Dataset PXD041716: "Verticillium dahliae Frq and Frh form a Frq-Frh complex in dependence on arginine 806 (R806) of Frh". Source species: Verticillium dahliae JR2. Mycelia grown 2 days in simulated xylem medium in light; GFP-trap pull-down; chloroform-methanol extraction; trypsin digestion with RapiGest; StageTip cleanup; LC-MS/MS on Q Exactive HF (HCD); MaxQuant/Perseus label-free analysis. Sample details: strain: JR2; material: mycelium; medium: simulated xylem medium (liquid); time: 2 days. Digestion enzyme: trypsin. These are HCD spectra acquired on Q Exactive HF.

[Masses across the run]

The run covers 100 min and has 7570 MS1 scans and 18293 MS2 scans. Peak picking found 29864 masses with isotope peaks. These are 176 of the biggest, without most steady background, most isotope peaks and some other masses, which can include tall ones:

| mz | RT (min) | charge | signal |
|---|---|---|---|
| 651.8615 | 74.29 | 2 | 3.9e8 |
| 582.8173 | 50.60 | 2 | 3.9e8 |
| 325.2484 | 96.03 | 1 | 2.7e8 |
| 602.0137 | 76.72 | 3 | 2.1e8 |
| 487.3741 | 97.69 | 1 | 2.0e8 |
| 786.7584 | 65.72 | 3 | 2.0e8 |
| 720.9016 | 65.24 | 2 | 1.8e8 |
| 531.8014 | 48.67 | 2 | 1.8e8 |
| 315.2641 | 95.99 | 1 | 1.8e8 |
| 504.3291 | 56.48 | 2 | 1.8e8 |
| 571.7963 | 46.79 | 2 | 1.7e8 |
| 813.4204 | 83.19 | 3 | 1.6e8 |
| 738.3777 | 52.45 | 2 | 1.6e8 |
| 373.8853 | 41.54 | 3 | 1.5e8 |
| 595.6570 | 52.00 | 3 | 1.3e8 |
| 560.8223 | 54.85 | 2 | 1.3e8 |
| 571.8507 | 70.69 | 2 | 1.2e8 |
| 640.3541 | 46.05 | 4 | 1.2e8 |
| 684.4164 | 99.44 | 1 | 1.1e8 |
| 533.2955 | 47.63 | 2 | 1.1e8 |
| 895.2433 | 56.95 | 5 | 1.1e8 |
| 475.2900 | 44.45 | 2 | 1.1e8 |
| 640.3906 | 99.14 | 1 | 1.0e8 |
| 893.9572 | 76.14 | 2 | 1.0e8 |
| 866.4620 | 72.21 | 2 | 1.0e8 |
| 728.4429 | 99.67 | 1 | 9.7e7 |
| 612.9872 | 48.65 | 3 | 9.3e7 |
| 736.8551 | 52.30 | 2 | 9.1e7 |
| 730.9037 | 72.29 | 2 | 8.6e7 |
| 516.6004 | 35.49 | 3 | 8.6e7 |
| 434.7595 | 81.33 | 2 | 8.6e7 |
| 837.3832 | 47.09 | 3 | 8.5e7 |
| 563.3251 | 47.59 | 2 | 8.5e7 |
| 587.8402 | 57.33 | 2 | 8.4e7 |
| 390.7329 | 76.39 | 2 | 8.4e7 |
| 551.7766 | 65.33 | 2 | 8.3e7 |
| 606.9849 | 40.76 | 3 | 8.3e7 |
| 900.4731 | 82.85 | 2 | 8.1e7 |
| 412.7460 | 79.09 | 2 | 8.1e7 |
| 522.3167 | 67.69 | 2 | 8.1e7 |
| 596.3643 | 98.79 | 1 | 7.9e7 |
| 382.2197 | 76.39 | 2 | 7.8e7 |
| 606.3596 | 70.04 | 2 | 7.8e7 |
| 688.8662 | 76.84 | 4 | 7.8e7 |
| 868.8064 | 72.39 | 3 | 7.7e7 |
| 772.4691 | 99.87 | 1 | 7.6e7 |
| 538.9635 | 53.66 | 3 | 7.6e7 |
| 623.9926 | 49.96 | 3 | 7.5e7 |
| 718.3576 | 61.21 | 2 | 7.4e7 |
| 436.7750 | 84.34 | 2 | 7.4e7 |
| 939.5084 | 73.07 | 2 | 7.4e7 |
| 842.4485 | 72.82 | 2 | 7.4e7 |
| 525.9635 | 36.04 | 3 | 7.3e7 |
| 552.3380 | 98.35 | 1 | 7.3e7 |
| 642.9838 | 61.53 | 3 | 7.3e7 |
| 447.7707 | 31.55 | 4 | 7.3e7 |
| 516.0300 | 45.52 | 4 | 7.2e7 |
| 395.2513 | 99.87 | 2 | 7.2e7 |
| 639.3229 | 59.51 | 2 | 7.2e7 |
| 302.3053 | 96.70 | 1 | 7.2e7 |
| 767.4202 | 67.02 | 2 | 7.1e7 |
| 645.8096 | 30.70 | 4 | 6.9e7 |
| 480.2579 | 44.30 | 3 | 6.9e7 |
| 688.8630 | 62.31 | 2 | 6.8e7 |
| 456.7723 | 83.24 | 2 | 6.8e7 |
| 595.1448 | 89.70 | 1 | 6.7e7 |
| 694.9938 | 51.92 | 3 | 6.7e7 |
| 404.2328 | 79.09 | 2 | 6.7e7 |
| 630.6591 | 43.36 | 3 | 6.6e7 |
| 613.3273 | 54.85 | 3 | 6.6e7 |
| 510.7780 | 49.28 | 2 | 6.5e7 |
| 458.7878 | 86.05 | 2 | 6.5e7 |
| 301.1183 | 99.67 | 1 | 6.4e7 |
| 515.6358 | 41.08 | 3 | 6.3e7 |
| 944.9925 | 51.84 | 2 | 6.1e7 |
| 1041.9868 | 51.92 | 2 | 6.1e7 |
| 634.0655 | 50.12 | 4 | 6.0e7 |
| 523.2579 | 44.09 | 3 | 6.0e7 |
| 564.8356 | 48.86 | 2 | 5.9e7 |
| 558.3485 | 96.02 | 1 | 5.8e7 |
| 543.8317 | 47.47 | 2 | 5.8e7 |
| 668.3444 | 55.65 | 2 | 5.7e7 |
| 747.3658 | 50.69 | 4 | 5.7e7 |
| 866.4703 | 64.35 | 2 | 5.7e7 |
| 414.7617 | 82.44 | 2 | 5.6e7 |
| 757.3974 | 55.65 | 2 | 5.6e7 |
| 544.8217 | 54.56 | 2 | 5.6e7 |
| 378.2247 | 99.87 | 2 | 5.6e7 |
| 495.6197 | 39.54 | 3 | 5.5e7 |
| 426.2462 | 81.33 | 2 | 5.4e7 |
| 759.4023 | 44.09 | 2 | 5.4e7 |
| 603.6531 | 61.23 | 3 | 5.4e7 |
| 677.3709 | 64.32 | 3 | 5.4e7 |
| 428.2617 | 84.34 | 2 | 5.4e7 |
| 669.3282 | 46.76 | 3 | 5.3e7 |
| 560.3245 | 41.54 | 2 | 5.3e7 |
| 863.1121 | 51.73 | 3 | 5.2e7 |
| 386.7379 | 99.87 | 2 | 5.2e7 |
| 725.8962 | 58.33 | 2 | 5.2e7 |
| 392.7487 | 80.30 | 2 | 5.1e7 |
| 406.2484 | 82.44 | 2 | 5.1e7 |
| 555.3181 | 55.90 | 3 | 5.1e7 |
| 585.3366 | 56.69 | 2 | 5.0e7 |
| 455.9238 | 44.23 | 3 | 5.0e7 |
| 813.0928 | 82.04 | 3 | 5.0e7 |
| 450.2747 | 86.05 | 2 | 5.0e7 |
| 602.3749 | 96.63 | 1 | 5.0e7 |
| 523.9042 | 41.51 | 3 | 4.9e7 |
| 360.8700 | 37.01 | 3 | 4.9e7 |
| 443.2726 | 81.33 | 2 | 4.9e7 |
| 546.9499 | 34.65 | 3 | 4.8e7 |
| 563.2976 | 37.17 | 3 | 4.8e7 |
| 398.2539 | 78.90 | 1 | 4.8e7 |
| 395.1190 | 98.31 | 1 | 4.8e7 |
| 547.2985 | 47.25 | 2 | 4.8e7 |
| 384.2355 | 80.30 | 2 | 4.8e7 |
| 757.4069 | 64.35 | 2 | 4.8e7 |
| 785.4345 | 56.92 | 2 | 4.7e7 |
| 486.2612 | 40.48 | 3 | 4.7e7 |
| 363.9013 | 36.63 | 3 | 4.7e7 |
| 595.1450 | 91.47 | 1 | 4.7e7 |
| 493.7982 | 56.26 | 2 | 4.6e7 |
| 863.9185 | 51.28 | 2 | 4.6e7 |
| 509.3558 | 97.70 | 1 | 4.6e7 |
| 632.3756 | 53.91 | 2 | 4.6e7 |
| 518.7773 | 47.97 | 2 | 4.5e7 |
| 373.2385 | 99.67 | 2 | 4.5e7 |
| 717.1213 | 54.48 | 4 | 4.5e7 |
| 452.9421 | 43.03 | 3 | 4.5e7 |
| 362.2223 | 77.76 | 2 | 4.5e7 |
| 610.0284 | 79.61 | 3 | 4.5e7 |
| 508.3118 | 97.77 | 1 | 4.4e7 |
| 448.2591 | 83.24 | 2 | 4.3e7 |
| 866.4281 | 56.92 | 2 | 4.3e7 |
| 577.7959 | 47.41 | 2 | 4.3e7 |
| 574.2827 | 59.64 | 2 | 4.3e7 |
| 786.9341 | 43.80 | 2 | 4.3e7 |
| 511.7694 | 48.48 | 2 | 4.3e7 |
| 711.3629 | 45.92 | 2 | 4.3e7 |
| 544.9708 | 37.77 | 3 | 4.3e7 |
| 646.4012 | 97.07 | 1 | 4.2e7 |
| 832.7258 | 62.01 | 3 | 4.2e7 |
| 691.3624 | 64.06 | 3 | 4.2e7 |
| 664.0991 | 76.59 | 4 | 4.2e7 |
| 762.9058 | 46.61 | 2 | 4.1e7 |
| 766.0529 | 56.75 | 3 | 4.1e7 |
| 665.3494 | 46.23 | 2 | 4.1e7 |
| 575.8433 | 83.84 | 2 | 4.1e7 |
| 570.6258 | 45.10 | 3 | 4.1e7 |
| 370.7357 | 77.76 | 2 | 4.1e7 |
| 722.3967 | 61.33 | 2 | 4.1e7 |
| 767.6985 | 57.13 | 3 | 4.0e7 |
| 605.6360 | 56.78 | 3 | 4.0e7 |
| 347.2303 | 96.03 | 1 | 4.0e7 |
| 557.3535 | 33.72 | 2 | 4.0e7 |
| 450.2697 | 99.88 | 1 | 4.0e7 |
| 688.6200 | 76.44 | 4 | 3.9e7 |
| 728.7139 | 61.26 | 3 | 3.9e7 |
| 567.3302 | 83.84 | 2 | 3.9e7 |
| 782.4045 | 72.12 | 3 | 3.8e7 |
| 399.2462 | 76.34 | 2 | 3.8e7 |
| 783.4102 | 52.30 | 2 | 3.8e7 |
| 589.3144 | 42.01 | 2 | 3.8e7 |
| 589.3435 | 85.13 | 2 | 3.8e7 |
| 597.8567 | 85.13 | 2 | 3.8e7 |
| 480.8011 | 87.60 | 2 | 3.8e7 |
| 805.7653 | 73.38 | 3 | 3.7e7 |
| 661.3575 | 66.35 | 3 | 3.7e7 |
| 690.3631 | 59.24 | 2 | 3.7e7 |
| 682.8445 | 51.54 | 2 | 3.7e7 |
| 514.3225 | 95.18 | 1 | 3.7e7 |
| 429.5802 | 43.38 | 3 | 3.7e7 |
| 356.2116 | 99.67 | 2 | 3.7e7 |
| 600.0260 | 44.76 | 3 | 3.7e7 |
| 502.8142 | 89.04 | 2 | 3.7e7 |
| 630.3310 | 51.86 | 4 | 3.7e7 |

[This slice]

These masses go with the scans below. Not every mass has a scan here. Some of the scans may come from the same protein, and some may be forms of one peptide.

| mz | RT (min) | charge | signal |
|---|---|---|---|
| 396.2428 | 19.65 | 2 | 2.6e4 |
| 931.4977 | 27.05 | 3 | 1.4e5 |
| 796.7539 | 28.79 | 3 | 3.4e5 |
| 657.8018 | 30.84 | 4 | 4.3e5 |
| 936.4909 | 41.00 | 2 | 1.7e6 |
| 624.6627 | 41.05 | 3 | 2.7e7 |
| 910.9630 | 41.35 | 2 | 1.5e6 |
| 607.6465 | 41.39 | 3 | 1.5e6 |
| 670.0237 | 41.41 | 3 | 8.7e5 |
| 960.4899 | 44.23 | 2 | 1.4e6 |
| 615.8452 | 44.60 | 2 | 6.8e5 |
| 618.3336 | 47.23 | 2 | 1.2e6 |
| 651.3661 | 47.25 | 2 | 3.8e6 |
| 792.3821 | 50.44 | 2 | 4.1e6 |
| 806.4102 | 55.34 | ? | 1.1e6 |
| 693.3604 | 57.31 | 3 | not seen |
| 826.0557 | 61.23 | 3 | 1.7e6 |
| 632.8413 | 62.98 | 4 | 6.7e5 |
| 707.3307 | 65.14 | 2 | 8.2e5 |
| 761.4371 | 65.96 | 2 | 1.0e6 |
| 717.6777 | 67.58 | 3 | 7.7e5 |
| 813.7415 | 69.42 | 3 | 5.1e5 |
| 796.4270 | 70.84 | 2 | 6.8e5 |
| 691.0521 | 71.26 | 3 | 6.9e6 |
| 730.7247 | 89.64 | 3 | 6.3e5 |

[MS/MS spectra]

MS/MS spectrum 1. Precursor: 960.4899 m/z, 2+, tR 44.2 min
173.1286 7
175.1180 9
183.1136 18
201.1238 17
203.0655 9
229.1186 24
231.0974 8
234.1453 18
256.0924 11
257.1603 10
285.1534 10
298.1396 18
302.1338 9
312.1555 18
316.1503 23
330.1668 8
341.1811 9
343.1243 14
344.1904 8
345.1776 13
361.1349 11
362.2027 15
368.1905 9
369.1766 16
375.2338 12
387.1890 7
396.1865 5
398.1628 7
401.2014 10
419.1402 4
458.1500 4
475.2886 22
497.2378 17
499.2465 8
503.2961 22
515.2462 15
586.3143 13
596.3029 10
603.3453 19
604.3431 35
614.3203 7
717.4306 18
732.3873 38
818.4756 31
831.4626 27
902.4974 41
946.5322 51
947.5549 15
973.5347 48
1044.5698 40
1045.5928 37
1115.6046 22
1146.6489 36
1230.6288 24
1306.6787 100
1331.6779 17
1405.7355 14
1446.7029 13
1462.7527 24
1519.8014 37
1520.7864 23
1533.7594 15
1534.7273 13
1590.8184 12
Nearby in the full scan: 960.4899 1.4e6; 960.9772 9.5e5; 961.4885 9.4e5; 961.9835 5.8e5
Interpretation: VTEAGGVC[+57.0215]TVQTLTGATVR, firm, 99%
Ion assignments: 175.1180 [y(1)]; 375.2338 [y(3)]; 503.2961 [y(5)]; 604.3431 [y(6)]; 717.4306 [y(7)]; 818.4756 [y(8)]; 946.5322 [y(9)]; 1045.5928 [y(10)]; 1146.6489 [y(11)]; 1306.6787 [y(12)]; 1405.7355 [y(13)]; 1462.7527 [y(14)]; 1519.8014 [y(15)]; 1590.8184 [y(16)]; 201.1238 [b(2)]; 330.1668 [b(3)]; 401.2014 [b(4)]; 515.2462 [b(6)]; 614.3203 [b(7)]; 257.1603 [y(2)-17]; 183.1136 [b(2)-18]; 312.1555 [b(3)-18]; 497.2378 [b(6)-18]; 596.3029 [b(7)-18]; 173.1286 [a(2)]; 231.0974 [int. TE]; 285.1534 [int. AGGV]; 302.1338 [int. TEA]

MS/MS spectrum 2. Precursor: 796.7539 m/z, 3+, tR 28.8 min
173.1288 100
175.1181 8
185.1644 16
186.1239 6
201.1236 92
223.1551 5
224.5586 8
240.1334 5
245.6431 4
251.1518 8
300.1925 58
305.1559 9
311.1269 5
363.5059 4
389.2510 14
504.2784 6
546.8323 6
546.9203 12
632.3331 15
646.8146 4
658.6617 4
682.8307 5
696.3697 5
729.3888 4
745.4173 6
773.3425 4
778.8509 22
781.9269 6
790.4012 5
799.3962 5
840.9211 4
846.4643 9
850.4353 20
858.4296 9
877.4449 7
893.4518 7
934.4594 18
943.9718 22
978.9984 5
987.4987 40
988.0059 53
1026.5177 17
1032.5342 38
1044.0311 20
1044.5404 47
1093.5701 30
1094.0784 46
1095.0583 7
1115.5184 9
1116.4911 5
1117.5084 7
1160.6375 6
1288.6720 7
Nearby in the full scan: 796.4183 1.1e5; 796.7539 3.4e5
Interpretation: TVVISTSHSSVQKGETLQDTLR as its M+2 isotope, firm, 99%
Ion assignments: 175.1181 [y(1)]; 389.2510 [y(3)]; 504.2784 [y(4)]; 632.3331 [y(5)]; 745.4173 [y(6)]; 846.4643 [y(7)]; 1032.5342 [y(9)]; 1160.6375 [y(10)]; 1288.6720 [y(11)]; 893.4518 [y(16)^2+]; 943.9718 [y(17)^2+]; 987.4987 [y(18)^2+]; 1044.0311 [y(19)^2+]; 1093.5701 [y(20)^2+]; 201.1236 [b(2)]; 300.1925 [b(3)]; 186.1239 [y(3)-18^2+]; 729.3888 [y(13)-17^2+]; 840.9211 [y(15)-18^2+]; 978.9984 [y(18)-17^2+]; 173.1288 [a(2)]; 790.4012 [precursor-17^3+]; 988.0059 [y(18)^2+ iso1]; 1044.5404 [y(19)^2+ iso1]; 1094.0784 [y(20)^2+ iso1]

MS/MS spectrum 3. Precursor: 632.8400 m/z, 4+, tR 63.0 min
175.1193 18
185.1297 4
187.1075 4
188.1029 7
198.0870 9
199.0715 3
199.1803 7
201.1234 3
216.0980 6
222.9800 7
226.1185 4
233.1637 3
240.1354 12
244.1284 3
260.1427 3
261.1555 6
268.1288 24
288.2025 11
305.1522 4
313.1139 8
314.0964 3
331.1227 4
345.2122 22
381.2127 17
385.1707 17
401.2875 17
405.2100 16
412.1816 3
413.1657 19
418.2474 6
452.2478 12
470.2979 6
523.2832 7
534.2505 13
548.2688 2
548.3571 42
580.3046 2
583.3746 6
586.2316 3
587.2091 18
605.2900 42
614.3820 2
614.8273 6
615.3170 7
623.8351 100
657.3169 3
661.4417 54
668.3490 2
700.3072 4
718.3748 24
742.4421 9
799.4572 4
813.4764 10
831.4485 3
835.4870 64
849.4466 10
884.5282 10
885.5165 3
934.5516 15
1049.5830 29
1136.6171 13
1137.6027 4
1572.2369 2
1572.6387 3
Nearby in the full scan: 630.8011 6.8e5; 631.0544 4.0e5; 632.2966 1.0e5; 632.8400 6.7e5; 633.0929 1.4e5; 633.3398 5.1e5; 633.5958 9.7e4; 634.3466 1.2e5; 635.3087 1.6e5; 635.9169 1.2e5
Interpretation: LDKLLSELEGKDINELIAEGSNK, good, 90%
Ion assignments: 261.1555 [y(2)]; 405.2100 [y(4)]; 534.2505 [y(5)]; 605.2900 [y(6)]; 718.3748 [y(7)]; 831.4485 [y(8)]; 470.2979 [b(4)]; 583.3746 [b(5)]; 799.4572 [b(7)]; 849.4466 [b(15)^2+]; 244.1284 [y(2)-17]; 201.1234 [a(2)]

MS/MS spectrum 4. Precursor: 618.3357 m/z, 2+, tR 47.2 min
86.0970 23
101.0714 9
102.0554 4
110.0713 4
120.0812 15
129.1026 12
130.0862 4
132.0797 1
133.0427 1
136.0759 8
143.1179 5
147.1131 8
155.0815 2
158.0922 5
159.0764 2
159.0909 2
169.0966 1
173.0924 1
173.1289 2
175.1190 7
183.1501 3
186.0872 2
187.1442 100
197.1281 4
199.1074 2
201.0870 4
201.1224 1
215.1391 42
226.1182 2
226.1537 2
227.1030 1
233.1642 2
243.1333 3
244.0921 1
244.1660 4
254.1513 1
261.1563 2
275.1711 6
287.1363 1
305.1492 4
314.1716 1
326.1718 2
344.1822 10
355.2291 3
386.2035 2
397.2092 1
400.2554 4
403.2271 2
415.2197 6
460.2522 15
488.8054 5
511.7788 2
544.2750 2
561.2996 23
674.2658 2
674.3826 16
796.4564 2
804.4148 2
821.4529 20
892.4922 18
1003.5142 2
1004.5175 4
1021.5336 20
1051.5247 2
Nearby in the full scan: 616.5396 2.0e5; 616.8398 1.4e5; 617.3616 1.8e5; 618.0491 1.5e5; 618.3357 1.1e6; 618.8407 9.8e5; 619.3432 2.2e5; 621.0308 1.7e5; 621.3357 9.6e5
Interpretation: TLEAFLTGQGAK, firm, 99%
Ion assignments: 147.1131 [y(1)]; 275.1711 [y(3)]; 403.2271 [y(4)]; 460.2522 [y(5)]; 561.2996 [y(6)]; 674.3826 [y(7)]; 821.4529 [y(8)]; 892.4922 [y(9)]; 1021.5336 [y(10)]; 215.1391 [b(2)]; 344.1822 [b(3)]; 415.2197 [b(4)]; 129.1026 [y(1)-18]; 130.0862 [y(1)-17]; 201.1224 [y(2)-17]; 386.2035 [y(4)-17]; 1003.5142 [y(10)-18]; 197.1281 [b(2)-18]; 326.1718 [b(3)-18]; 397.2092 [b(4)-18]; 544.2750 [b(5)-18]; 187.1442 [a(2)]; 158.0922 [int. GQ-28]; 159.0764 [int. TG]; 173.0924 [int. EA-28]; 186.0872 [int. GQ]; 201.0870 [int. EA]; 243.1333 [int. LE]; 287.1363 [int. TGQ]; 314.1716 [int. LEA]; 86.0970 [immonium L/I]; 101.0714 [immonium Q]; 102.0554 [immonium E]; 120.0812 [immonium F]

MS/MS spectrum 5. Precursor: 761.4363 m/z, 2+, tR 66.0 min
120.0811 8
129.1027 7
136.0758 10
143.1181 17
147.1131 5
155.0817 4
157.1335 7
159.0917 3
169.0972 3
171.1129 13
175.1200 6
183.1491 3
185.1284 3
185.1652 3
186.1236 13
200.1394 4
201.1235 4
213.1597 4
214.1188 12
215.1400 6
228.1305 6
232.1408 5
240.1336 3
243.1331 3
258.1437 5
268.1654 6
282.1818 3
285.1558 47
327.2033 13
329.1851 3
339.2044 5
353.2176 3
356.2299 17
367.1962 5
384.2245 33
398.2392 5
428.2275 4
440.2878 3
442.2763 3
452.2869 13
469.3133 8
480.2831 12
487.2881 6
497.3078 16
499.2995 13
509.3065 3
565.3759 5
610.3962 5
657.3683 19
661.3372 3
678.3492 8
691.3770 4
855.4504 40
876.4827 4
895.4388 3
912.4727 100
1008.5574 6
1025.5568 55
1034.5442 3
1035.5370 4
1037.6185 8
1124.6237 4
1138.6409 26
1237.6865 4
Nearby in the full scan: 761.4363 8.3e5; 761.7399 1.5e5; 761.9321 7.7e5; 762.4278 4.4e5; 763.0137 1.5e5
Interpretation: GINVLLGPC[+57.0215]VGPLGR, firm, 99%
Ion assignments: 175.1200 [y(1)]; 232.1408 [y(2)]; 442.2763 [y(4)]; 499.2995 [y(5)]; 855.4504 [y(8)]; 428.2275 [y(8)^2+]; 912.4727 [y(9)]; 1025.5568 [y(10)]; 1138.6409 [y(11)]; 171.1129 [b(2)]; 285.1558 [b(3)]; 384.2245 [b(4)]; 497.3078 [b(5)]; 610.3962 [b(6)]; 895.4388 [y(9)-17]; 367.1962 [b(4)-17]; 480.2831 [b(5)-17]; 143.1181 [a(2)]; 356.2299 [a(4)]; 469.3133 [a(5)]; 155.0817 [int. GP]; 185.1652 [int. VL-28]; 186.1236 [int. NV-28]; 213.1597 [int. VL]; 214.1188 [int. NV]; 268.1654 [int. LGP]; 327.2033 [int. INV]; 440.2878 [int. INVL]

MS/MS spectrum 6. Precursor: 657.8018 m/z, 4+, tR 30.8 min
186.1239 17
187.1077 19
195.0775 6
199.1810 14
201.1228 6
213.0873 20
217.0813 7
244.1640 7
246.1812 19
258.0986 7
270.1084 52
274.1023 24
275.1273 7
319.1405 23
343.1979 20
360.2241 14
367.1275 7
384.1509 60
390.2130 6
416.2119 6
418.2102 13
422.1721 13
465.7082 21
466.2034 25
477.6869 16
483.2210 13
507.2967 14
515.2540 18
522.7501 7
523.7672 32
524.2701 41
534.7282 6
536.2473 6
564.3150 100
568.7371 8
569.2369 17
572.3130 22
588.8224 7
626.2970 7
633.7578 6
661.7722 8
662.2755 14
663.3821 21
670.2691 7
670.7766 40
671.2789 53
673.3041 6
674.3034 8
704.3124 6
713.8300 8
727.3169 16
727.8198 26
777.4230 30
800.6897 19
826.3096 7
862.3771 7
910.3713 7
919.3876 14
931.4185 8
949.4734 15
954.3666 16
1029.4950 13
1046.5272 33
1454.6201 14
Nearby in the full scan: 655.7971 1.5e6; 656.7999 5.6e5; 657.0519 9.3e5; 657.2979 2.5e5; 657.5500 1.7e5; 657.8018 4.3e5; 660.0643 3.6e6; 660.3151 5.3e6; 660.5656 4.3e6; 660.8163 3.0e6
Interpretation: no reliable match

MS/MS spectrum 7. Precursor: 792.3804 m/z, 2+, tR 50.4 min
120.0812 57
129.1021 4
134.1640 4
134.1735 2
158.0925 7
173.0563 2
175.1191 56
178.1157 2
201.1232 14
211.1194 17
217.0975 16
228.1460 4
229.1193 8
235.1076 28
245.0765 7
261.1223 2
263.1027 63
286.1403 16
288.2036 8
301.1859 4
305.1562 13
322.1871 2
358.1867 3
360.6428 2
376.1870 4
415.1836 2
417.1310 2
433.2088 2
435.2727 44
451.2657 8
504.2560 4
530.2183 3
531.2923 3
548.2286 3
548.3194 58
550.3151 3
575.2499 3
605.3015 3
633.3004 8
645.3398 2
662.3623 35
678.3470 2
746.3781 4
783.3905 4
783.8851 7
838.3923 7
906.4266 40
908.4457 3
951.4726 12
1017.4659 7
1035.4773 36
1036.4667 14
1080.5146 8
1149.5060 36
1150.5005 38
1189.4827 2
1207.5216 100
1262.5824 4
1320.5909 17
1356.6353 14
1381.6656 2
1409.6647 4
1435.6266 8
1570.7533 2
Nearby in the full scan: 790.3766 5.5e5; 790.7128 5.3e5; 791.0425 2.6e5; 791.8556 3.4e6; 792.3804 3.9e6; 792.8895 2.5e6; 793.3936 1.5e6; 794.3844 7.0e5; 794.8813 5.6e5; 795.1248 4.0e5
Interpretation: ARFEELC[+57.0215]QDLFR, good, 90%
Ion assignments: 175.1191 [y(1)]; 322.1871 [y(2)]; 435.2727 [y(3)]; 838.3923 [y(6)]; 951.4726 [y(7)]; 1080.5146 [y(8)]; 1356.6353 [y(10)]; 228.1460 [b(2)]; 504.2560 [b(4)]; 633.3004 [b(5)]; 746.3781 [b(6)]; 906.4266 [b(7)]; 1149.5060 [b(9)]; 575.2499 [b(9)^2+]; 1262.5824 [b(10)]; 1409.6647 [b(11)]; 158.0925 [y(1)-17]; 305.1562 [y(2)-17]; 211.1194 [b(2)-17]; 358.1867 [b(3)-17]; 605.3015 [a(5)]; 1381.6656 [a(11)]; 783.3905 [precursor-18^2+]; 201.1232 [int. DL-28]; 229.1193 [int. DL]; 376.1870 [int. DLF]; 120.0812 [immonium F]; 1150.5005 [b(9) iso1]

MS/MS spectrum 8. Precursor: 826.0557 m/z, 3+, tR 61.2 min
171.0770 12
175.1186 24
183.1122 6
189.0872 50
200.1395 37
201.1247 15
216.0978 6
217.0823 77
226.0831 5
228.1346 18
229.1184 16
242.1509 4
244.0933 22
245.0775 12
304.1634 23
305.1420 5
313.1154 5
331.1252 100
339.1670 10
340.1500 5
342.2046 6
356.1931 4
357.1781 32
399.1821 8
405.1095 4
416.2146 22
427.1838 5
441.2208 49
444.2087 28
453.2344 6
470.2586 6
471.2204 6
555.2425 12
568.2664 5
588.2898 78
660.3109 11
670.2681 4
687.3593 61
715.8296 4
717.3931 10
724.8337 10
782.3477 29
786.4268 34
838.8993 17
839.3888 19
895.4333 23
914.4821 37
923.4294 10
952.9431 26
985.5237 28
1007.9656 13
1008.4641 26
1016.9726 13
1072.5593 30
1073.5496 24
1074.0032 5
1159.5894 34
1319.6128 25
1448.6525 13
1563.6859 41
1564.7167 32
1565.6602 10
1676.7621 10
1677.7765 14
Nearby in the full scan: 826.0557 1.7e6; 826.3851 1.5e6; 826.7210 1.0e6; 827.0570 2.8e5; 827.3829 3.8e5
Interpretation: SENLQDLIDEC[+57.0215]SSAQVVFHER, firm, 99%
Ion assignments: 175.1186 [y(1)]; 304.1634 [y(2)]; 441.2208 [y(3)]; 588.2898 [y(4)]; 687.3593 [y(5)]; 786.4268 [y(6)]; 914.4821 [y(7)]; 985.5237 [y(8)]; 1072.5593 [y(9)]; 1159.5894 [y(10)]; 1319.6128 [y(11)]; 660.3109 [y(11)^2+]; 1448.6525 [y(12)]; 724.8337 [y(12)^2+]; 1563.6859 [y(13)]; 782.3477 [y(13)^2+]; 1676.7621 [y(14)]; 838.8993 [y(14)^2+]; 895.4333 [y(15)^2+]; 952.9431 [y(16)^2+]; 1016.9726 [y(17)^2+]; 217.0823 [b(2)]; 331.1252 [b(3)]; 444.2087 [b(4)]; 715.8296 [y(12)-18^2+]; 1007.9656 [y(17)-18^2+]; 1008.4641 [y(17)-17^2+]; 313.1154 [b(3)-18]; 427.1838 [b(4)-17]; 555.2425 [b(5)-17]; 670.2681 [b(6)-17]; 189.0872 [a(2)]; 416.2146 [a(4)]; 200.1395 [int. NL-28]; 201.1247 [int. DL-28]; 216.0978 [int. EN-28]; 226.0831 [int. EN-18]; 228.1346 [int. NL]; 229.1184 [int. DL]; 242.1509 [int. LQ]; 244.0933 [int. EN]; 245.0775 [int. DE]; 339.1670 [int. ENL-18]; 342.2046 [int. DLI]; 356.1931 [int. NLQ]; 357.1781 [int. ENL]; 405.1095 [int. DEC[+57.0215]]; 470.2586 [int. LQDL]; 471.2204 [int. NLQD]; 1677.7765 [y(14) iso1]

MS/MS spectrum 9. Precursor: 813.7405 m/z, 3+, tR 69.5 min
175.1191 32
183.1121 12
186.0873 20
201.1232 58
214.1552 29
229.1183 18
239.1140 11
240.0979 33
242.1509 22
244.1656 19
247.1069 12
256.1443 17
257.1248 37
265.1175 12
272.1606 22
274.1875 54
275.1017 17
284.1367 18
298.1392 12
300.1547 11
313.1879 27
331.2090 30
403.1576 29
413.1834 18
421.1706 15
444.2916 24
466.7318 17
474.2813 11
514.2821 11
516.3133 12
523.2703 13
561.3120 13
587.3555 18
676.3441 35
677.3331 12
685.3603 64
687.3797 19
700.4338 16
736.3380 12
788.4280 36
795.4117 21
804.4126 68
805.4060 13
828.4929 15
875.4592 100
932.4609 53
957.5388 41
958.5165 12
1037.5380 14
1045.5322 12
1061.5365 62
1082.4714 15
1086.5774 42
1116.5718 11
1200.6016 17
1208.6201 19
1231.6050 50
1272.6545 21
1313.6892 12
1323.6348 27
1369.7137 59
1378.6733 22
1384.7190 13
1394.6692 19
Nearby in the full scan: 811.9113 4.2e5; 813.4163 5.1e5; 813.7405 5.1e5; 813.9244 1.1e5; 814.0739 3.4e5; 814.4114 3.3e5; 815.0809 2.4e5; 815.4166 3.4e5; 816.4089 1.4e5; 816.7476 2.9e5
Interpretation: RLGFSDQQLADFWSTNEIGVR, firm, 99%
Ion assignments: 175.1191 [y(1)]; 274.1875 [y(2)]; 331.2090 [y(3)]; 444.2916 [y(4)]; 687.3797 [y(6)]; 788.4280 [y(7)]; 875.4592 [y(8)]; 1061.5365 [y(9)]; 1208.6201 [y(10)]; 1323.6348 [y(11)]; 1394.6692 [y(12)]; 474.2813 [b(4)]; 561.3120 [b(5)]; 676.3441 [b(6)]; 932.4609 [b(8)]; 466.7318 [b(8)^2+]; 1045.5322 [b(9)]; 523.2703 [b(9)^2+]; 1116.5718 [b(10)]; 1231.6050 [b(11)]; 1378.6733 [b(12)]; 272.1606 [b(5)-18^2+]; 214.1552 [int. QL-28]; 242.1509 [int. QL]; 257.1248 [int. QQ]; 300.1547 [int. LAD]; 313.1879 [int. QLA]

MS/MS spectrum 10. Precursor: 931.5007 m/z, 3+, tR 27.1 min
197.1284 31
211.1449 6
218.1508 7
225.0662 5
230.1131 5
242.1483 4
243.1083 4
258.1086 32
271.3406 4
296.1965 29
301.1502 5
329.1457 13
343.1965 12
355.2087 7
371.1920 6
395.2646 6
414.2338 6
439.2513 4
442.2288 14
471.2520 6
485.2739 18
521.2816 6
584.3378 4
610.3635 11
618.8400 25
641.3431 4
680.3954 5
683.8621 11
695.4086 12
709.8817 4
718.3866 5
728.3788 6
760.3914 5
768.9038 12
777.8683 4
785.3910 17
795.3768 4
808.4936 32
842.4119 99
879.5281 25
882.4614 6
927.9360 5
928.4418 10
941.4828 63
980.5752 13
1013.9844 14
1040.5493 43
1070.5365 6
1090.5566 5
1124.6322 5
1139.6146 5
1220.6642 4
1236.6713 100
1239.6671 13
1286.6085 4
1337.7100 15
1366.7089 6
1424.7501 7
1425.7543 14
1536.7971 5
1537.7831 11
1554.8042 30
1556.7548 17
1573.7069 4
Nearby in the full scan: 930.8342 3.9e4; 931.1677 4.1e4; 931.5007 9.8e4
Interpretation: KPASTPLIATGSNQSTPVVVGGSSAQHAK as its M+2 isotope, firm, 99%
Ion assignments: 218.1508 [y(2)]; 355.2087 [y(3)]; 641.3431 [y(6)]; 728.3788 [y(7)]; 785.3910 [y(8)]; 842.4119 [y(9)]; 941.4828 [y(10)]; 471.2520 [y(10)^2+]; 1040.5493 [y(11)]; 1139.6146 [y(12)]; 1236.6713 [y(13)]; 618.8400 [y(13)^2+]; 1337.7100 [y(14)]; 1424.7501 [y(15)]; 485.2739 [b(5)]; 695.4086 [b(7)]; 808.4936 [b(8)]; 879.5281 [b(9)]; 980.5752 [b(10)]; 1124.6322 [b(12)]; 683.8621 [b(14)^2+]; 1554.8042 [b(16)]; 1220.6642 [b(13)-18]; 718.3866 [b(15)-18^2+]; 1536.7971 [b(16)-18]; 1537.7831 [b(16)-17]; 768.9038 [b(16)-18^2+]; 197.1284 [int. PV]; 211.1449 [int. PL]; 230.1131 [int. ATG]; 243.1083 [int. NQ]; 296.1965 [int. PVV]; 301.1502 [int. VGGS]; 343.1965 [int. IATG]; 395.2646 [int. PLIA]; 1425.7543 [y(15) iso1]

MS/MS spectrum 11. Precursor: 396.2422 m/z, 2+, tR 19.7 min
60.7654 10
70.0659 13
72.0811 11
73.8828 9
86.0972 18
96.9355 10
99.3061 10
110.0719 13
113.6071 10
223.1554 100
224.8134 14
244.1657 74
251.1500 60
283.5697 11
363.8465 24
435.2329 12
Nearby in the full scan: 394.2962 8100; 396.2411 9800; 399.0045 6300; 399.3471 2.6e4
Interpretation: HIPSIPK, good, 90%
Ion assignments: 244.1657 [y(2)]; 251.1500 [b(2)]; 435.2329 [b(4)]; 223.1554 [a(2)]; 70.0659 [immonium P]; 86.0972 [immonium L/I]; 110.0719 [immonium H]

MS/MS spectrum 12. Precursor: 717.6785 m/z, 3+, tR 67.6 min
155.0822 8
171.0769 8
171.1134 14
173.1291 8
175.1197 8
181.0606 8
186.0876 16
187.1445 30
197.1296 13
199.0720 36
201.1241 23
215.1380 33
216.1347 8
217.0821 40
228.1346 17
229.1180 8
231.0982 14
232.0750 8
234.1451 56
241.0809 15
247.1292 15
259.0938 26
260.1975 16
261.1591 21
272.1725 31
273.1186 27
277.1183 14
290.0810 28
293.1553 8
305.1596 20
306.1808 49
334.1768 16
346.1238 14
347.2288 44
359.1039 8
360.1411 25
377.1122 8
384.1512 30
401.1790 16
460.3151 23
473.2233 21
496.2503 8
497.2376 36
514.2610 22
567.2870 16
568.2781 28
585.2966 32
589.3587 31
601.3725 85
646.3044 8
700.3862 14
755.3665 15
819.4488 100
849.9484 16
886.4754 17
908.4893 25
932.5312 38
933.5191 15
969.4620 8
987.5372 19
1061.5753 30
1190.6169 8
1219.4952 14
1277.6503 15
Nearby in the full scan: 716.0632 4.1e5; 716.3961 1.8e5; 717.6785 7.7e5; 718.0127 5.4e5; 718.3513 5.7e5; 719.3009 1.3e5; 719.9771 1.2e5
Interpretation: QSGQLAC[+57.0215]ESEELTEEILSK, firm, 99%
Ion assignments: 234.1451 [y(2)]; 347.2288 [y(3)]; 460.3151 [y(4)]; 589.3587 [y(5)]; 819.4488 [y(7)]; 932.5312 [y(8)]; 1061.5753 [y(9)]; 1190.6169 [y(10)]; 1277.6503 [y(11)]; 273.1186 [b(3)]; 401.1790 [b(4)]; 514.2610 [b(5)]; 585.2966 [b(6)]; 1219.4952 [b(11)]; 216.1347 [y(2)-18]; 700.3862 [y(6)-18]; 199.0720 [b(2)-17]; 384.1512 [b(4)-17]; 496.2503 [b(5)-18]; 497.2376 [b(5)-17]; 567.2870 [b(6)-18]; 568.2781 [b(6)-17]; 173.1291 [int. LS-28]; 186.0876 [int. GQ]; 187.1445 [int. LT-28]; 197.1296 [int. LT-18]; 201.1241 [int. LS]; 215.1380 [int. LT]; 217.0821 [int. ES]; 231.0982 [int. TE]; 232.0750 [int. AC[+57.0215]]; 241.0809 [int. EE-18]; 259.0938 [int. EE]; 290.0810 [int. C[+57.0215]E]; 346.1238 [int. ESE]; 359.1039 [int. C[+57.0215]ES-18]; 360.1411 [int. TEE]; 377.1122 [int. C[+57.0215]ES]; 473.2233 [int. EELT]

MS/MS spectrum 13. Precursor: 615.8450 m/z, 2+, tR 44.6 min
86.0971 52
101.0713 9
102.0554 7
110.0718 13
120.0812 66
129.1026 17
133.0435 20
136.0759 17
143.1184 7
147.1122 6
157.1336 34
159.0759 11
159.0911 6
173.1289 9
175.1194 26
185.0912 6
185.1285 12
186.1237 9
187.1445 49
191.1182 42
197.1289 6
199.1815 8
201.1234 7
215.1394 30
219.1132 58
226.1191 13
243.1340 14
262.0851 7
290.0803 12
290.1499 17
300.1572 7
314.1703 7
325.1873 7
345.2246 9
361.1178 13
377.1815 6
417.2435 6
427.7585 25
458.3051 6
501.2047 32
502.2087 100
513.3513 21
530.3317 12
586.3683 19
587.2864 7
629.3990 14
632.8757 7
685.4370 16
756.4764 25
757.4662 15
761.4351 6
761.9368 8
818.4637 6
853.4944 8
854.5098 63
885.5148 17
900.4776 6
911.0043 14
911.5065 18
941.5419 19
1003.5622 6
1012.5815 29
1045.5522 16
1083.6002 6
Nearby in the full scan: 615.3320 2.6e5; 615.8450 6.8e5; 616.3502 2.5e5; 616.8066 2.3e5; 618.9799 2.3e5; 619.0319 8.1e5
Interpretation: FAASPQVLIER, firm, 99%
Ion assignments: 175.1194 [y(1)]; 417.2435 [y(3)]; 530.3317 [y(4)]; 629.3990 [y(5)]; 854.5098 [y(7)]; 427.7585 [y(7)^2+]; 941.5419 [y(8)]; 1012.5815 [y(9)]; 219.1132 [b(2)]; 290.1499 [b(3)]; 377.1815 [b(4)]; 191.1182 [a(2)]; 325.1873 [int. PQV]; 86.0971 [immonium L/I]; 101.0713 [immonium Q]; 102.0554 [immonium E]; 120.0812 [immonium F]

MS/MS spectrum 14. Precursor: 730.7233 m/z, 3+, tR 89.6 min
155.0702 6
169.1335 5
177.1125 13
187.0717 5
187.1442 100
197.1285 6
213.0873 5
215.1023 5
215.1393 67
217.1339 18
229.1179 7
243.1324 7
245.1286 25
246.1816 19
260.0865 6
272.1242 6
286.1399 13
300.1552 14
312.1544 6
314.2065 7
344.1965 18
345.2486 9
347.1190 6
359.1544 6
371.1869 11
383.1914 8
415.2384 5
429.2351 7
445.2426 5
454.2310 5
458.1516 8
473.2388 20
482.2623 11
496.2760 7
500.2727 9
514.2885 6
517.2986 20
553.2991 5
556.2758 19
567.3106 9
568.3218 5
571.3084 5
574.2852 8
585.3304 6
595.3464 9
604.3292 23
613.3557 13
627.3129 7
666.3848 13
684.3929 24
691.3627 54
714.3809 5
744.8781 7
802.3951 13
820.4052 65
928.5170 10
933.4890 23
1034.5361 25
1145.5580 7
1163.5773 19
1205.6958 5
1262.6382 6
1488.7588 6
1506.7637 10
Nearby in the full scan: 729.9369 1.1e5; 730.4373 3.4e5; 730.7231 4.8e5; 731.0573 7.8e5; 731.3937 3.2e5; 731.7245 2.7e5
Interpretation: TLVDALAPFVETLESSGDVVK, firm, 99%
Ion assignments: 246.1816 [y(2)]; 345.2486 [y(3)]; 517.2986 [y(5)]; 604.3292 [y(6)]; 691.3627 [y(7)]; 820.4052 [y(8)]; 933.4890 [y(9)]; 1034.5361 [y(10)]; 1163.5773 [y(11)]; 1262.6382 [y(12)]; 1506.7637 [y(14)]; 215.1393 [b(2)]; 314.2065 [b(3)]; 429.2351 [b(4)]; 500.2727 [b(5)]; 613.3557 [b(6)]; 684.3929 [b(7)]; 928.5170 [b(9)]; 802.3951 [y(8)-18]; 1488.7588 [y(14)-18]; 744.8781 [y(14)-18^2+]; 197.1285 [b(2)-18]; 482.2623 [b(5)-18]; 595.3464 [b(6)-18]; 666.3848 [b(7)-18]; 187.1442 [a(2)]; 187.0717 [int. DA]; 215.1023 [int. VD]; 217.1339 [int. PF-28]; 229.1179 [int. VE]; 243.1324 [int. LE]; 245.1286 [int. PF]; 260.0865 [int. SGD]; 272.1242 [int. GDV]; 286.1399 [int. VDA]; 300.1552 [int. DAL]; 344.1965 [int. PFV]; 347.1190 [int. SSGD]; 359.1544 [int. SGDV]; 473.2388 [int. PFVE]; 574.2852 [int. PFVET]

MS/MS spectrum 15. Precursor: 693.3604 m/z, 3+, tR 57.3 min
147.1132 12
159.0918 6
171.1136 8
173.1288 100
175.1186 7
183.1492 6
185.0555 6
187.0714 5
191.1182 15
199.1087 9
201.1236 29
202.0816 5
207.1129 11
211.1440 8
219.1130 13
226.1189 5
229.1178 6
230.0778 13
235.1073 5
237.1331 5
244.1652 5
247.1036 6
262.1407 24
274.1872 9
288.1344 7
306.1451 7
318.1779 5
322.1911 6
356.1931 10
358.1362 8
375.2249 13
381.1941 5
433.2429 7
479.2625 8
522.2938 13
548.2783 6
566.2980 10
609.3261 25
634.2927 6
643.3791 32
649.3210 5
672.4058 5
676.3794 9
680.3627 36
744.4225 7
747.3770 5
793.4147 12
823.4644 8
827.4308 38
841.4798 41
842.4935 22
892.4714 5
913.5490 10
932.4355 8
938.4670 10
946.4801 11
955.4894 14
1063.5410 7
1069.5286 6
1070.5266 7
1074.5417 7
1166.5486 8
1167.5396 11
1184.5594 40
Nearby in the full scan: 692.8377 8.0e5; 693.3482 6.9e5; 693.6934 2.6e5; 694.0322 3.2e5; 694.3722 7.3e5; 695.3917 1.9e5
Interpretation: GAPPVGQSPPWYPTPLGGTAK, good, 90%
Ion assignments: 147.1132 [y(1)]; 433.2429 [y(5)]; 643.3791 [y(7)]; 322.1911 [y(7)^2+]; 744.4225 [y(8)]; 841.4798 [y(9)]; 226.1189 [b(3)]; 479.2625 [b(6)]; 1074.5417 [b(11)]; 201.1236 [y(2)-17]; 823.4644 [y(9)-18]; 381.1941 [int. PPW]; 566.2980 [int. PPVGQS]; 159.0918 [immonium W]

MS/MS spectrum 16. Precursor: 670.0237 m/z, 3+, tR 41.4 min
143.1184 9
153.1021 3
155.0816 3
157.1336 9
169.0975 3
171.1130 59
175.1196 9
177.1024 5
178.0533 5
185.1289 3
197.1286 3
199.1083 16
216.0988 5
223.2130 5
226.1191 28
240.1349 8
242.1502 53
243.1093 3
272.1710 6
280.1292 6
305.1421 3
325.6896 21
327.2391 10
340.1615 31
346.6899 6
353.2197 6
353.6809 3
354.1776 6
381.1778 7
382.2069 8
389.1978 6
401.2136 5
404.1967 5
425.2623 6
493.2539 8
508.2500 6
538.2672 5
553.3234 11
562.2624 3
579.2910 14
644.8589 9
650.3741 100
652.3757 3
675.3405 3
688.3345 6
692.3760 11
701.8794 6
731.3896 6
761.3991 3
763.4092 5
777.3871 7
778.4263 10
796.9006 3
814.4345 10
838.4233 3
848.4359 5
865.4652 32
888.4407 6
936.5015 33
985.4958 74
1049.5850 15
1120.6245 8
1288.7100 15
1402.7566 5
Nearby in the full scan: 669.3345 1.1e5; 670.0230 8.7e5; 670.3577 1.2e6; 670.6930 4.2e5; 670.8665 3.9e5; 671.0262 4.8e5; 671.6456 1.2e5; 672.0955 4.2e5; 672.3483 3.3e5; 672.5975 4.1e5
Interpretation: [-17.0265]-QAPTPQNPAALASQPGAHIR, good, 90%
Ion assignments: 175.1196 [y(1)]; 425.2623 [y(3)]; 553.3234 [y(5)]; 650.3741 [y(6)]; 325.6896 [y(6)^2+]; 778.4263 [y(7)]; 865.4652 [y(8)]; 936.5015 [y(9)]; 1049.5850 [y(10)]; 1120.6245 [y(11)]; 1288.7100 [y(13)]; 644.8589 [y(13)^2+]; 1402.7566 [y(14)]; 701.8794 [y(14)^2+]; 814.4345 [y(16)^2+]; 280.1292 [b(3)]; 381.1778 [b(4)]; 761.3991 [y(7)-17]; 848.4359 [y(8)-17]; 155.0816 [a(2)]; 226.1191 [int. PGA]; 240.1349 [int. PAA]; 340.1615 [int. PQN]; 353.2197 [int. PAAL]; 354.1776 [int. NPAA]; 508.2500 [int. PQNPA]; 579.2910 [int. PQNPAA]
Further peaks fit a co-eluting peptide: AVAIPSISAEPER, 2+, precursor 670.37. Ions: 171.1130 [b(2)]; 242.1502 [b(3)]; 401.2136 [y(3)]; 888.4407 [y(8)]; 985.4958 [y(9)]

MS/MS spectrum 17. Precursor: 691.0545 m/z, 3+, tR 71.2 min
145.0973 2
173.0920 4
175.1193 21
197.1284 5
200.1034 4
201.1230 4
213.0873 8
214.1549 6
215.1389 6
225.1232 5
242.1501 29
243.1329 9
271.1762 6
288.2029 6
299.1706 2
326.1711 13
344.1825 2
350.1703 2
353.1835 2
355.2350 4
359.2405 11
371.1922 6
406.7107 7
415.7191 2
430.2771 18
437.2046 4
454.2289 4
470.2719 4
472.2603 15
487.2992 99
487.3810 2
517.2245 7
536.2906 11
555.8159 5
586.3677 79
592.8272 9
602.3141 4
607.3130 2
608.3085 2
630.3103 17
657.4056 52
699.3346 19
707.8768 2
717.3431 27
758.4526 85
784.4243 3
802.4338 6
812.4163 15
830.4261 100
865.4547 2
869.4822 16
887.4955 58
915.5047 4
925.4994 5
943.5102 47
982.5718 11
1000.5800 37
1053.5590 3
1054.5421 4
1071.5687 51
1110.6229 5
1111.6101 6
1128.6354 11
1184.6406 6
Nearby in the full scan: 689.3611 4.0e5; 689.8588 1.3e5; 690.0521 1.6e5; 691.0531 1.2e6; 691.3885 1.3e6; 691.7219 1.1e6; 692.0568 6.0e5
Interpretation: KGESDISIIQLETAVGAAIR, firm, 99%
Ion assignments: 175.1193 [y(1)]; 288.2029 [y(2)]; 359.2405 [y(3)]; 430.2771 [y(4)]; 487.2992 [y(5)]; 586.3677 [y(6)]; 657.4056 [y(7)]; 758.4526 [y(8)]; 887.4955 [y(9)]; 1000.5800 [y(10)]; 1128.6354 [y(11)]; 517.2245 [b(5)]; 630.3103 [b(6)]; 717.3431 [b(7)]; 830.4261 [b(8)]; 415.7191 [b(8)^2+]; 943.5102 [b(9)]; 472.2603 [b(9)^2+]; 1071.5687 [b(10)]; 536.2906 [b(10)^2+]; 592.8272 [b(11)^2+]; 707.8768 [b(13)^2+]; 271.1762 [y(2)-17]; 470.2719 [y(5)-17]; 869.4822 [y(9)-18]; 982.5718 [y(10)-18]; 1110.6229 [y(11)-18]; 1111.6101 [y(11)-17]; 555.8159 [y(11)-18^2+]; 699.3346 [b(7)-18]; 350.1703 [b(7)-18^2+]; 812.4163 [b(8)-18]; 406.7107 [b(8)-18^2+]; 925.4994 [b(9)-18]; 1053.5590 [b(10)-18]; 1054.5421 [b(10)-17]; 602.3141 [a(6)]; 802.4338 [a(8)]; 145.0973 [int. TA-28]; 173.0920 [int. TA]; 200.1034 [int. GAA]; 201.1230 [int. IS]; 214.1549 [int. IQ-28]; 215.1389 [int. LE-28]; 225.1232 [int. LE-18]; 242.1501 [int. IQ]; 243.1329 [int. LE]; 299.1706 [int. AVGA]; 326.1711 [int. LET-18]; 344.1825 [int. LET]; 353.1835 [int. QLE-18]; 355.2350 [int. IIQ]; 371.1922 [int. QLE]

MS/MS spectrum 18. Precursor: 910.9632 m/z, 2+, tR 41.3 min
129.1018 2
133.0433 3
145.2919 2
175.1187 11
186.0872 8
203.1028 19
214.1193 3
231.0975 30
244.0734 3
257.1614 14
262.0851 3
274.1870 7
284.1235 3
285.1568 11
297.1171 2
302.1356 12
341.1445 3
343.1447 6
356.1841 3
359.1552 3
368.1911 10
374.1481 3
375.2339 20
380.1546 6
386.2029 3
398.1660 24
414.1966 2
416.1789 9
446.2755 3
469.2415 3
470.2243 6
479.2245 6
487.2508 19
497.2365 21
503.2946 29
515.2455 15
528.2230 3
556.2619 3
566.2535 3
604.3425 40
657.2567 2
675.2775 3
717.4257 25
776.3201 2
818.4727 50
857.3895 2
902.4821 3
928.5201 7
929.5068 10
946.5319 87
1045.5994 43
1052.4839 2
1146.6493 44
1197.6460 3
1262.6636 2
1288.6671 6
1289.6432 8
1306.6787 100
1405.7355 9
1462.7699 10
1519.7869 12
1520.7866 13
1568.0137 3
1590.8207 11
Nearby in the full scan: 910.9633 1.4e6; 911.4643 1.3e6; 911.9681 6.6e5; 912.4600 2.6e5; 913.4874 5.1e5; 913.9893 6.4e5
Against scan 1, the neutral mass is about 99.05 Da lighter. The peaks in common include that scan's y(9), y(10), y(11), y(12), y(13), y(14), y(15) and y(16).
Interpretation: TEAGGVC[+57.0215]TVQTLTGATVR, firm, 99%
Ion assignments: 175.1187 [y(1)]; 274.1870 [y(2)]; 375.2339 [y(3)]; 446.2755 [y(4)]; 503.2946 [y(5)]; 604.3425 [y(6)]; 717.4257 [y(7)]; 818.4727 [y(8)]; 946.5319 [y(9)]; 1045.5994 [y(10)]; 1146.6493 [y(11)]; 1306.6787 [y(12)]; 1405.7355 [y(13)]; 1462.7699 [y(14)]; 1519.7869 [y(15)]; 1590.8207 [y(16)]; 231.0975 [b(2)]; 302.1356 [b(3)]; 359.1552 [b(4)]; 416.1789 [b(5)]; 515.2455 [b(6)]; 675.2775 [b(7)]; 776.3201 [b(8)]; 257.1614 [y(2)-17]; 928.5201 [y(9)-18]; 929.5068 [y(9)-17]; 1288.6671 [y(12)-18]; 1289.6432 [y(12)-17]; 284.1235 [b(3)-18]; 341.1445 [b(4)-18]; 398.1660 [b(5)-18]; 497.2365 [b(6)-18]; 857.3895 [b(9)-18]; 203.1028 [a(2)]; 487.2508 [a(6)]; 186.0872 [int. AGG]; 214.1193 [int. GGV]; 244.0734 [int. C[+57.0215]T-18]; 262.0851 [int. C[+57.0215]T]; 285.1568 [int. AGGV]; 374.1481 [int. GGVC[+57.0215]]; 133.0433 [immonium C(cam)]; 1520.7866 [y(15) iso1]

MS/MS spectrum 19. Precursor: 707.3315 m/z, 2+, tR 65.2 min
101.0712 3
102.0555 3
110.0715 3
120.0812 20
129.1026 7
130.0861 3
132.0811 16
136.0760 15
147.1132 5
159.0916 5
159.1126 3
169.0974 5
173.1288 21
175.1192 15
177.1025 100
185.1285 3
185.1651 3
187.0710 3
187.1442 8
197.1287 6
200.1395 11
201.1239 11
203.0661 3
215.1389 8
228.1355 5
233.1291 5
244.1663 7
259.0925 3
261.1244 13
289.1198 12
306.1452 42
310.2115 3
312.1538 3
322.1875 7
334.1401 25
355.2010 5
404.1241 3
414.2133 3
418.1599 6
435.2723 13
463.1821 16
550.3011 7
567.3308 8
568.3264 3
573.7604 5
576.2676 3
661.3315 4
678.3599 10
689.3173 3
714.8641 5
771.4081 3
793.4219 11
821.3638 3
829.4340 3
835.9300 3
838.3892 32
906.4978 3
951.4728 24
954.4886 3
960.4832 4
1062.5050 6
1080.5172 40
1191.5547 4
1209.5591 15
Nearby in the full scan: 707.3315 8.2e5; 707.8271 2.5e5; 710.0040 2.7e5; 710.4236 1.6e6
Compared with scan 7, this peptide measures about 170.10 Da lighter. Recurring here: scan 7's y(1), y(2), y(3), y(6), y(7) and y(8). Shifted by that mass: scan 7's b(6) to 576.2676 (b(4) here).
Interpretation: [+57.0215]-FEELC[+57.0215]QDLFR, good, 85%; else another sequence or form, speculative, 15%
Ion assignments: 175.1192 [y(1)]; 322.1875 [y(2)]; 435.2723 [y(3)]; 550.3011 [y(4)]; 678.3599 [y(5)]; 838.3892 [y(6)]; 951.4728 [y(7)]; 1080.5172 [y(8)]; 1209.5591 [y(9)]; 334.1401 [b(2)]; 463.1821 [b(3)]; 576.2676 [b(4)]; 661.3315 [y(5)-17]; 821.3638 [y(6)-17]; 1062.5050 [y(8)-18]; 1191.5547 [y(9)-18]; 177.1025 [a(1)]; 306.1452 [a(2)]; 259.0925 [int. EE]; 404.1241 [int. C[+57.0215]QD]; 101.0712 [immonium Q]; 102.0555 [immonium E]; 120.0812 [immonium F]

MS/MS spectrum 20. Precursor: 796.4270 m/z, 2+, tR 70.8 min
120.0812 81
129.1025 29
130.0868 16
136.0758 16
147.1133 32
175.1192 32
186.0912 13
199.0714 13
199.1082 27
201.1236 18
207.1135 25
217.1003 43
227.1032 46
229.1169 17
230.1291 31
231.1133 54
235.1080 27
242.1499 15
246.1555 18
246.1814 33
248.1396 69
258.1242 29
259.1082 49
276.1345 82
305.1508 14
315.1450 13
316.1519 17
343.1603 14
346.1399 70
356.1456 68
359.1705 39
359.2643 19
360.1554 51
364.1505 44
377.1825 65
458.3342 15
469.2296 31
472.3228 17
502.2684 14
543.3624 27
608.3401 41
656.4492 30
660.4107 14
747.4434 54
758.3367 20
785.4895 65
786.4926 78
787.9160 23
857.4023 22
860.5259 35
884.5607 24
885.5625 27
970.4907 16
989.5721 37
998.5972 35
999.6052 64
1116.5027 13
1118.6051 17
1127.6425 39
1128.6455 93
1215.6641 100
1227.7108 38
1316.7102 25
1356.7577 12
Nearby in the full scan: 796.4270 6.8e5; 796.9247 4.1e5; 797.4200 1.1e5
Interpretation: QFTPEEISAMVLVK, firm, 99%
Ion assignments: 147.1133 [y(1)]; 246.1814 [y(2)]; 359.2643 [y(3)]; 458.3342 [y(4)]; 660.4107 [y(6)]; 747.4434 [y(7)]; 860.5259 [y(8)]; 989.5721 [y(9)]; 1118.6051 [y(10)]; 1215.6641 [y(11)]; 608.3401 [y(11)^2+]; 1316.7102 [y(12)]; 276.1345 [b(2)]; 377.1825 [b(3)]; 129.1025 [y(1)-18]; 130.0868 [y(1)-17]; 258.1242 [b(2)-18]; 259.1082 [b(2)-17]; 359.1705 [b(3)-18]; 360.1554 [b(3)-17]; 1116.5027 [b(10)-18]; 248.1396 [a(2)]; 787.9160 [precursor-17^2+]; 199.1082 [int. TP]; 201.1236 [int. IS]; 227.1032 [int. PE]; 356.1456 [int. PEE]; 469.2296 [int. PEEI]; 120.0812 [immonium F]

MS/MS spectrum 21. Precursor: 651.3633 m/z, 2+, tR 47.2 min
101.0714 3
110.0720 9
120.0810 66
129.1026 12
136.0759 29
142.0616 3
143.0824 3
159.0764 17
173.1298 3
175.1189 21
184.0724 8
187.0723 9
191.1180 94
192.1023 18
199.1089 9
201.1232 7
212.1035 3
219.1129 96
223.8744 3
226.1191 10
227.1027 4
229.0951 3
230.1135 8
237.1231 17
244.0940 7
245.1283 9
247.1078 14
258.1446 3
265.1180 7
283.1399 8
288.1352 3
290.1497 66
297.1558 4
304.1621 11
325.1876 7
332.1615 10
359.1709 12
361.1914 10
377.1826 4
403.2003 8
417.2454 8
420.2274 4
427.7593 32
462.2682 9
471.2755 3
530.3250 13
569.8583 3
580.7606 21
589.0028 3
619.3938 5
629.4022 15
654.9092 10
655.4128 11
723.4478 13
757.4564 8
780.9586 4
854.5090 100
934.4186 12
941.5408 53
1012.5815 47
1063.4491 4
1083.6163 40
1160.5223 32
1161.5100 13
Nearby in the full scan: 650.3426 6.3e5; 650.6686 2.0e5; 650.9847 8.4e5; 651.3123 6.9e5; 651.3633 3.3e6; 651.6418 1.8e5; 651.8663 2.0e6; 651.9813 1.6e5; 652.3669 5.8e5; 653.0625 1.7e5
Relative to scan 13, this peptide measures about 71.04 Da heavier. Shared peaks include that scan's y(1), y(3), y(4), y(5), y(7), y(7)^2+, y(8) and y(9). Moved by the same mass: that scan's b(2) to 290.1497 (b(3) here), b(3) to 361.1914 (b(4) here).
Interpretation: AFAASPQVLIER, firm, 99%
Ion assignments: 175.1189 [y(1)]; 304.1621 [y(2)]; 417.2454 [y(3)]; 530.3250 [y(4)]; 629.4022 [y(5)]; 757.4564 [y(6)]; 854.5090 [y(7)]; 427.7593 [y(7)^2+]; 941.5408 [y(8)]; 471.2755 [y(8)^2+]; 1012.5815 [y(9)]; 1083.6163 [y(10)]; 219.1129 [b(2)]; 290.1497 [b(3)]; 361.1914 [b(4)]; 462.2682 [y(8)-18^2+]; 191.1180 [a(2)]; 143.0824 [int. AA]; 159.0764 [int. AS]; 212.1035 [int. AAS-18]; 226.1191 [int. PQ]; 230.1135 [int. AAS]; 325.1876 [int. PQV]; 377.1826 [int. FAAS]; 101.0714 [immonium Q]; 120.0810 [immonium F]

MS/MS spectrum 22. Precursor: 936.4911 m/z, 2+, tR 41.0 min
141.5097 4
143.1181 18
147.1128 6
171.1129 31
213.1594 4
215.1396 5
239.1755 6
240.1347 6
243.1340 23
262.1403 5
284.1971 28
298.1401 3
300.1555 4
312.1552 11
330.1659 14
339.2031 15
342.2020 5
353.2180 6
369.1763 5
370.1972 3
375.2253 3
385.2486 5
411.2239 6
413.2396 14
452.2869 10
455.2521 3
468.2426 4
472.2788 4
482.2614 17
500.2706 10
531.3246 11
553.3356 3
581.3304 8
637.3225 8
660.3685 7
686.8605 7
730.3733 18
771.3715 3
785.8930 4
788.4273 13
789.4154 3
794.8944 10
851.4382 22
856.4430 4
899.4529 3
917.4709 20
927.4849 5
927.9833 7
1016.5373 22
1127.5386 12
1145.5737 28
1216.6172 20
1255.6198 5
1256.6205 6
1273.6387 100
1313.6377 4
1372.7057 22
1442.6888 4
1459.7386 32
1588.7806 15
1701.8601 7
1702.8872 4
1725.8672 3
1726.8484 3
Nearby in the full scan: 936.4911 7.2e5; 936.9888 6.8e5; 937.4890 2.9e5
Interpretation: AVLESVGAEVEQERLDK, firm, 99%
Ion assignments: 147.1128 [y(1)]; 262.1403 [y(2)]; 375.2253 [y(3)]; 531.3246 [y(4)]; 660.3685 [y(5)]; 788.4273 [y(6)]; 917.4709 [y(7)]; 1016.5373 [y(8)]; 1145.5737 [y(9)]; 1216.6172 [y(10)]; 1273.6387 [y(11)]; 637.3225 [y(11)^2+]; 1372.7057 [y(12)]; 686.8605 [y(12)^2+]; 1459.7386 [y(13)]; 730.3733 [y(13)^2+]; 1588.7806 [y(14)]; 794.8944 [y(14)^2+]; 1701.8601 [y(15)]; 851.4382 [y(15)^2+]; 171.1129 [b(2)]; 284.1971 [b(3)]; 413.2396 [b(4)]; 500.2706 [b(5)]; 856.4430 [b(9)]; 1725.8672 [b(16)]; 899.4529 [y(7)-18]; 1255.6198 [y(11)-18]; 1256.6205 [y(11)-17]; 785.8930 [y(14)-18^2+]; 482.2614 [b(5)-18]; 581.3304 [b(6)-18]; 143.1181 [a(2)]; 472.2788 [a(5)]; 927.4849 [precursor-18^2+]; 927.9833 [precursor-17^2+]; 213.1594 [int. VL]; 215.1396 [int. LE-28]; 243.1340 [int. LE]; 300.1555 [int. AEV]; 312.1552 [int. LES-18]; 330.1659 [int. LES]; 342.2020 [int. VLE]

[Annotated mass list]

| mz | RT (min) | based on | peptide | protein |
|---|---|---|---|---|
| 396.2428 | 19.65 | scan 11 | HIPSIPK | UTP--glucose-1-phosphate uridylyltransferase (A0A444RQJ9) |
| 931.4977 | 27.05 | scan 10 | KPASTPLIATGSNQSTPVVVGGSSAQHAK as its M+2 isotope | MIF4G domain-containing protein (A0A444RVR0) |
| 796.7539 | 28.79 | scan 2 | TVVISTSHSSVQKGETLQDTLR as its M+2 isotope | Pyrimidine-specific carbamoyl phosphate synthase-aspartate carbamoyl transferase (A0AA44WM57) |
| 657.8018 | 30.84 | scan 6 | no label | - |
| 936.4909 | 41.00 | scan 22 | AVLESVGAEVEQERLDK | 60S acidic ribosomal protein P2 (A0A2J8BW35) |
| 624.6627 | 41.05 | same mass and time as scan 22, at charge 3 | AVLESVGAEVEQERLDK | 60S acidic ribosomal protein P2 (A0A2J8BW35) |
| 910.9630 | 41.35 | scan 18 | TEAGGVC[+57.0215]TVQTLTGATVR | tRNA-binding domain-containing protein (A0AA44WEZ0) |
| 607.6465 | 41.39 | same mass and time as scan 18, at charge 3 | TEAGGVC[+57.0215]TVQTLTGATVR | tRNA-binding domain-containing protein (A0AA44WEZ0) |
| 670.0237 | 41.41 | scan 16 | [-17.0265]-QAPTPQNPAALASQPGAHIR | MIF4G domain-containing protein (A0A444RVR0) |
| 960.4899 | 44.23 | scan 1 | VTEAGGVC[+57.0215]TVQTLTGATVR | tRNA-binding domain-containing protein (A0AA44WEZ0) |
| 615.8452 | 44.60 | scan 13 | FAASPQVLIER | Pyrimidine-specific carbamoyl phosphate synthase-aspartate carbamoyl transferase (A0AA44WM57) |
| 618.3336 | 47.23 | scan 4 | TLEAFLTGQGAK | Imidazole glycerol phosphate synthase hisHF (A0A2J8CUR8) |
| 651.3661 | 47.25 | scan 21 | AFAASPQVLIER | Pyrimidine-specific carbamoyl phosphate synthase-aspartate carbamoyl transferase (A0AA44WM57) |
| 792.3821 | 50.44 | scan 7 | ARFEELC[+57.0215]QDLFR | Hsp70-like protein (A0A2J8E5I6) |
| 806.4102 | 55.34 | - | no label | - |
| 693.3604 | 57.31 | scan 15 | GAPPVGQSPPWYPTPLGGTAK | beta-glucosidase (A0A2J8EEB1) |
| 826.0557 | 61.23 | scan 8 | SENLQDLIDEC[+57.0215]SSAQVVFHER | calcium/calmodulin-dependent protein kinase (A0A2J8FFQ5) |
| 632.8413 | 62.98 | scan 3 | LDKLLSELEGKDINELIAEGSNK | 60S acidic ribosomal protein P2 (A0A2J8BW35) |
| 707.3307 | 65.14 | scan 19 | [+57.0215]-FEELC[+57.0215]QDLFR | Hsp70-like protein (A0A2J8E5I6) |
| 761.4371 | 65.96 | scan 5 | GINVLLGPC[+57.0215]VGPLGR | beta-glucosidase (A0A2J8EEB1) |
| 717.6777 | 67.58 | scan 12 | QSGQLAC[+57.0215]ESEELTEEILSK | Pyrimidine-specific carbamoyl phosphate synthase-aspartate carbamoyl transferase (A0AA44WM57) |
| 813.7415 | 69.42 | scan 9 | RLGFSDQQLADFWSTNEIGVR | Pyrimidine-specific carbamoyl phosphate synthase-aspartate carbamoyl transferase (A0AA44WM57) |
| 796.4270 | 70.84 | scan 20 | QFTPEEISAMVLVK | Hsp70-like protein (A0A2J8E5I6) |
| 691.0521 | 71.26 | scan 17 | KGESDISIIQLETAVGAAIR | UTP--glucose-1-phosphate uridylyltransferase (A0A444RQJ9) |
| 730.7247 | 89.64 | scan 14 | TLVDALAPFVETLESSGDVVK | Dihydroxyacetone kinase (A0AA44WFI0) |

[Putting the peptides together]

- Scans 1 and 18: 2 peptides of tRNA-binding domain-containing protein (BJF96_g8345, A0AA44WEZ0). These scans cover residues 404-422 of its 422 residues.
- Scans 2, 9, 12, 13 and 21: 5 peptides of Pyrimidine-specific carbamoyl phosphate synthase-aspartate carbamoyl transferase (BJF96_g2383, A0AA44WM57). These scans cover residues 633-644, 924-944, 1996-2017 and 2126-2144 of its 2230 residues.
- Scans 3 and 22: 2 peptides of 60S acidic ribosomal protein P2 (BJF96_g7785, A0A2J8BW35). These scans cover residues 25-61 of its 110 residues.
- Scans 5 and 15: 2 peptides of beta-glucosidase (BJF96_g5342, A0A2J8EEB1). These scans cover residues 101-121 and 219-233 of its 955 residues.
- Scans 7, 19 and 20: 3 peptides of Hsp70-like protein (BJF96_g302, A0A2J8E5I6). These scans cover residues 114-127 and 301-312 of its 651 residues.
- Scans 10 and 16: 2 peptides of MIF4G domain-containing protein (VDGE_06653, A0A444RVR0). These scans cover residues 32-60 and 208-227 of its 1400 residues.
- Scans 11 and 17: 2 peptides of UTP--glucose-1-phosphate uridylyltransferase (VDGE_03025, A0A444RQJ9). These scans cover residues 446-465 and 532-538 of its 595 residues.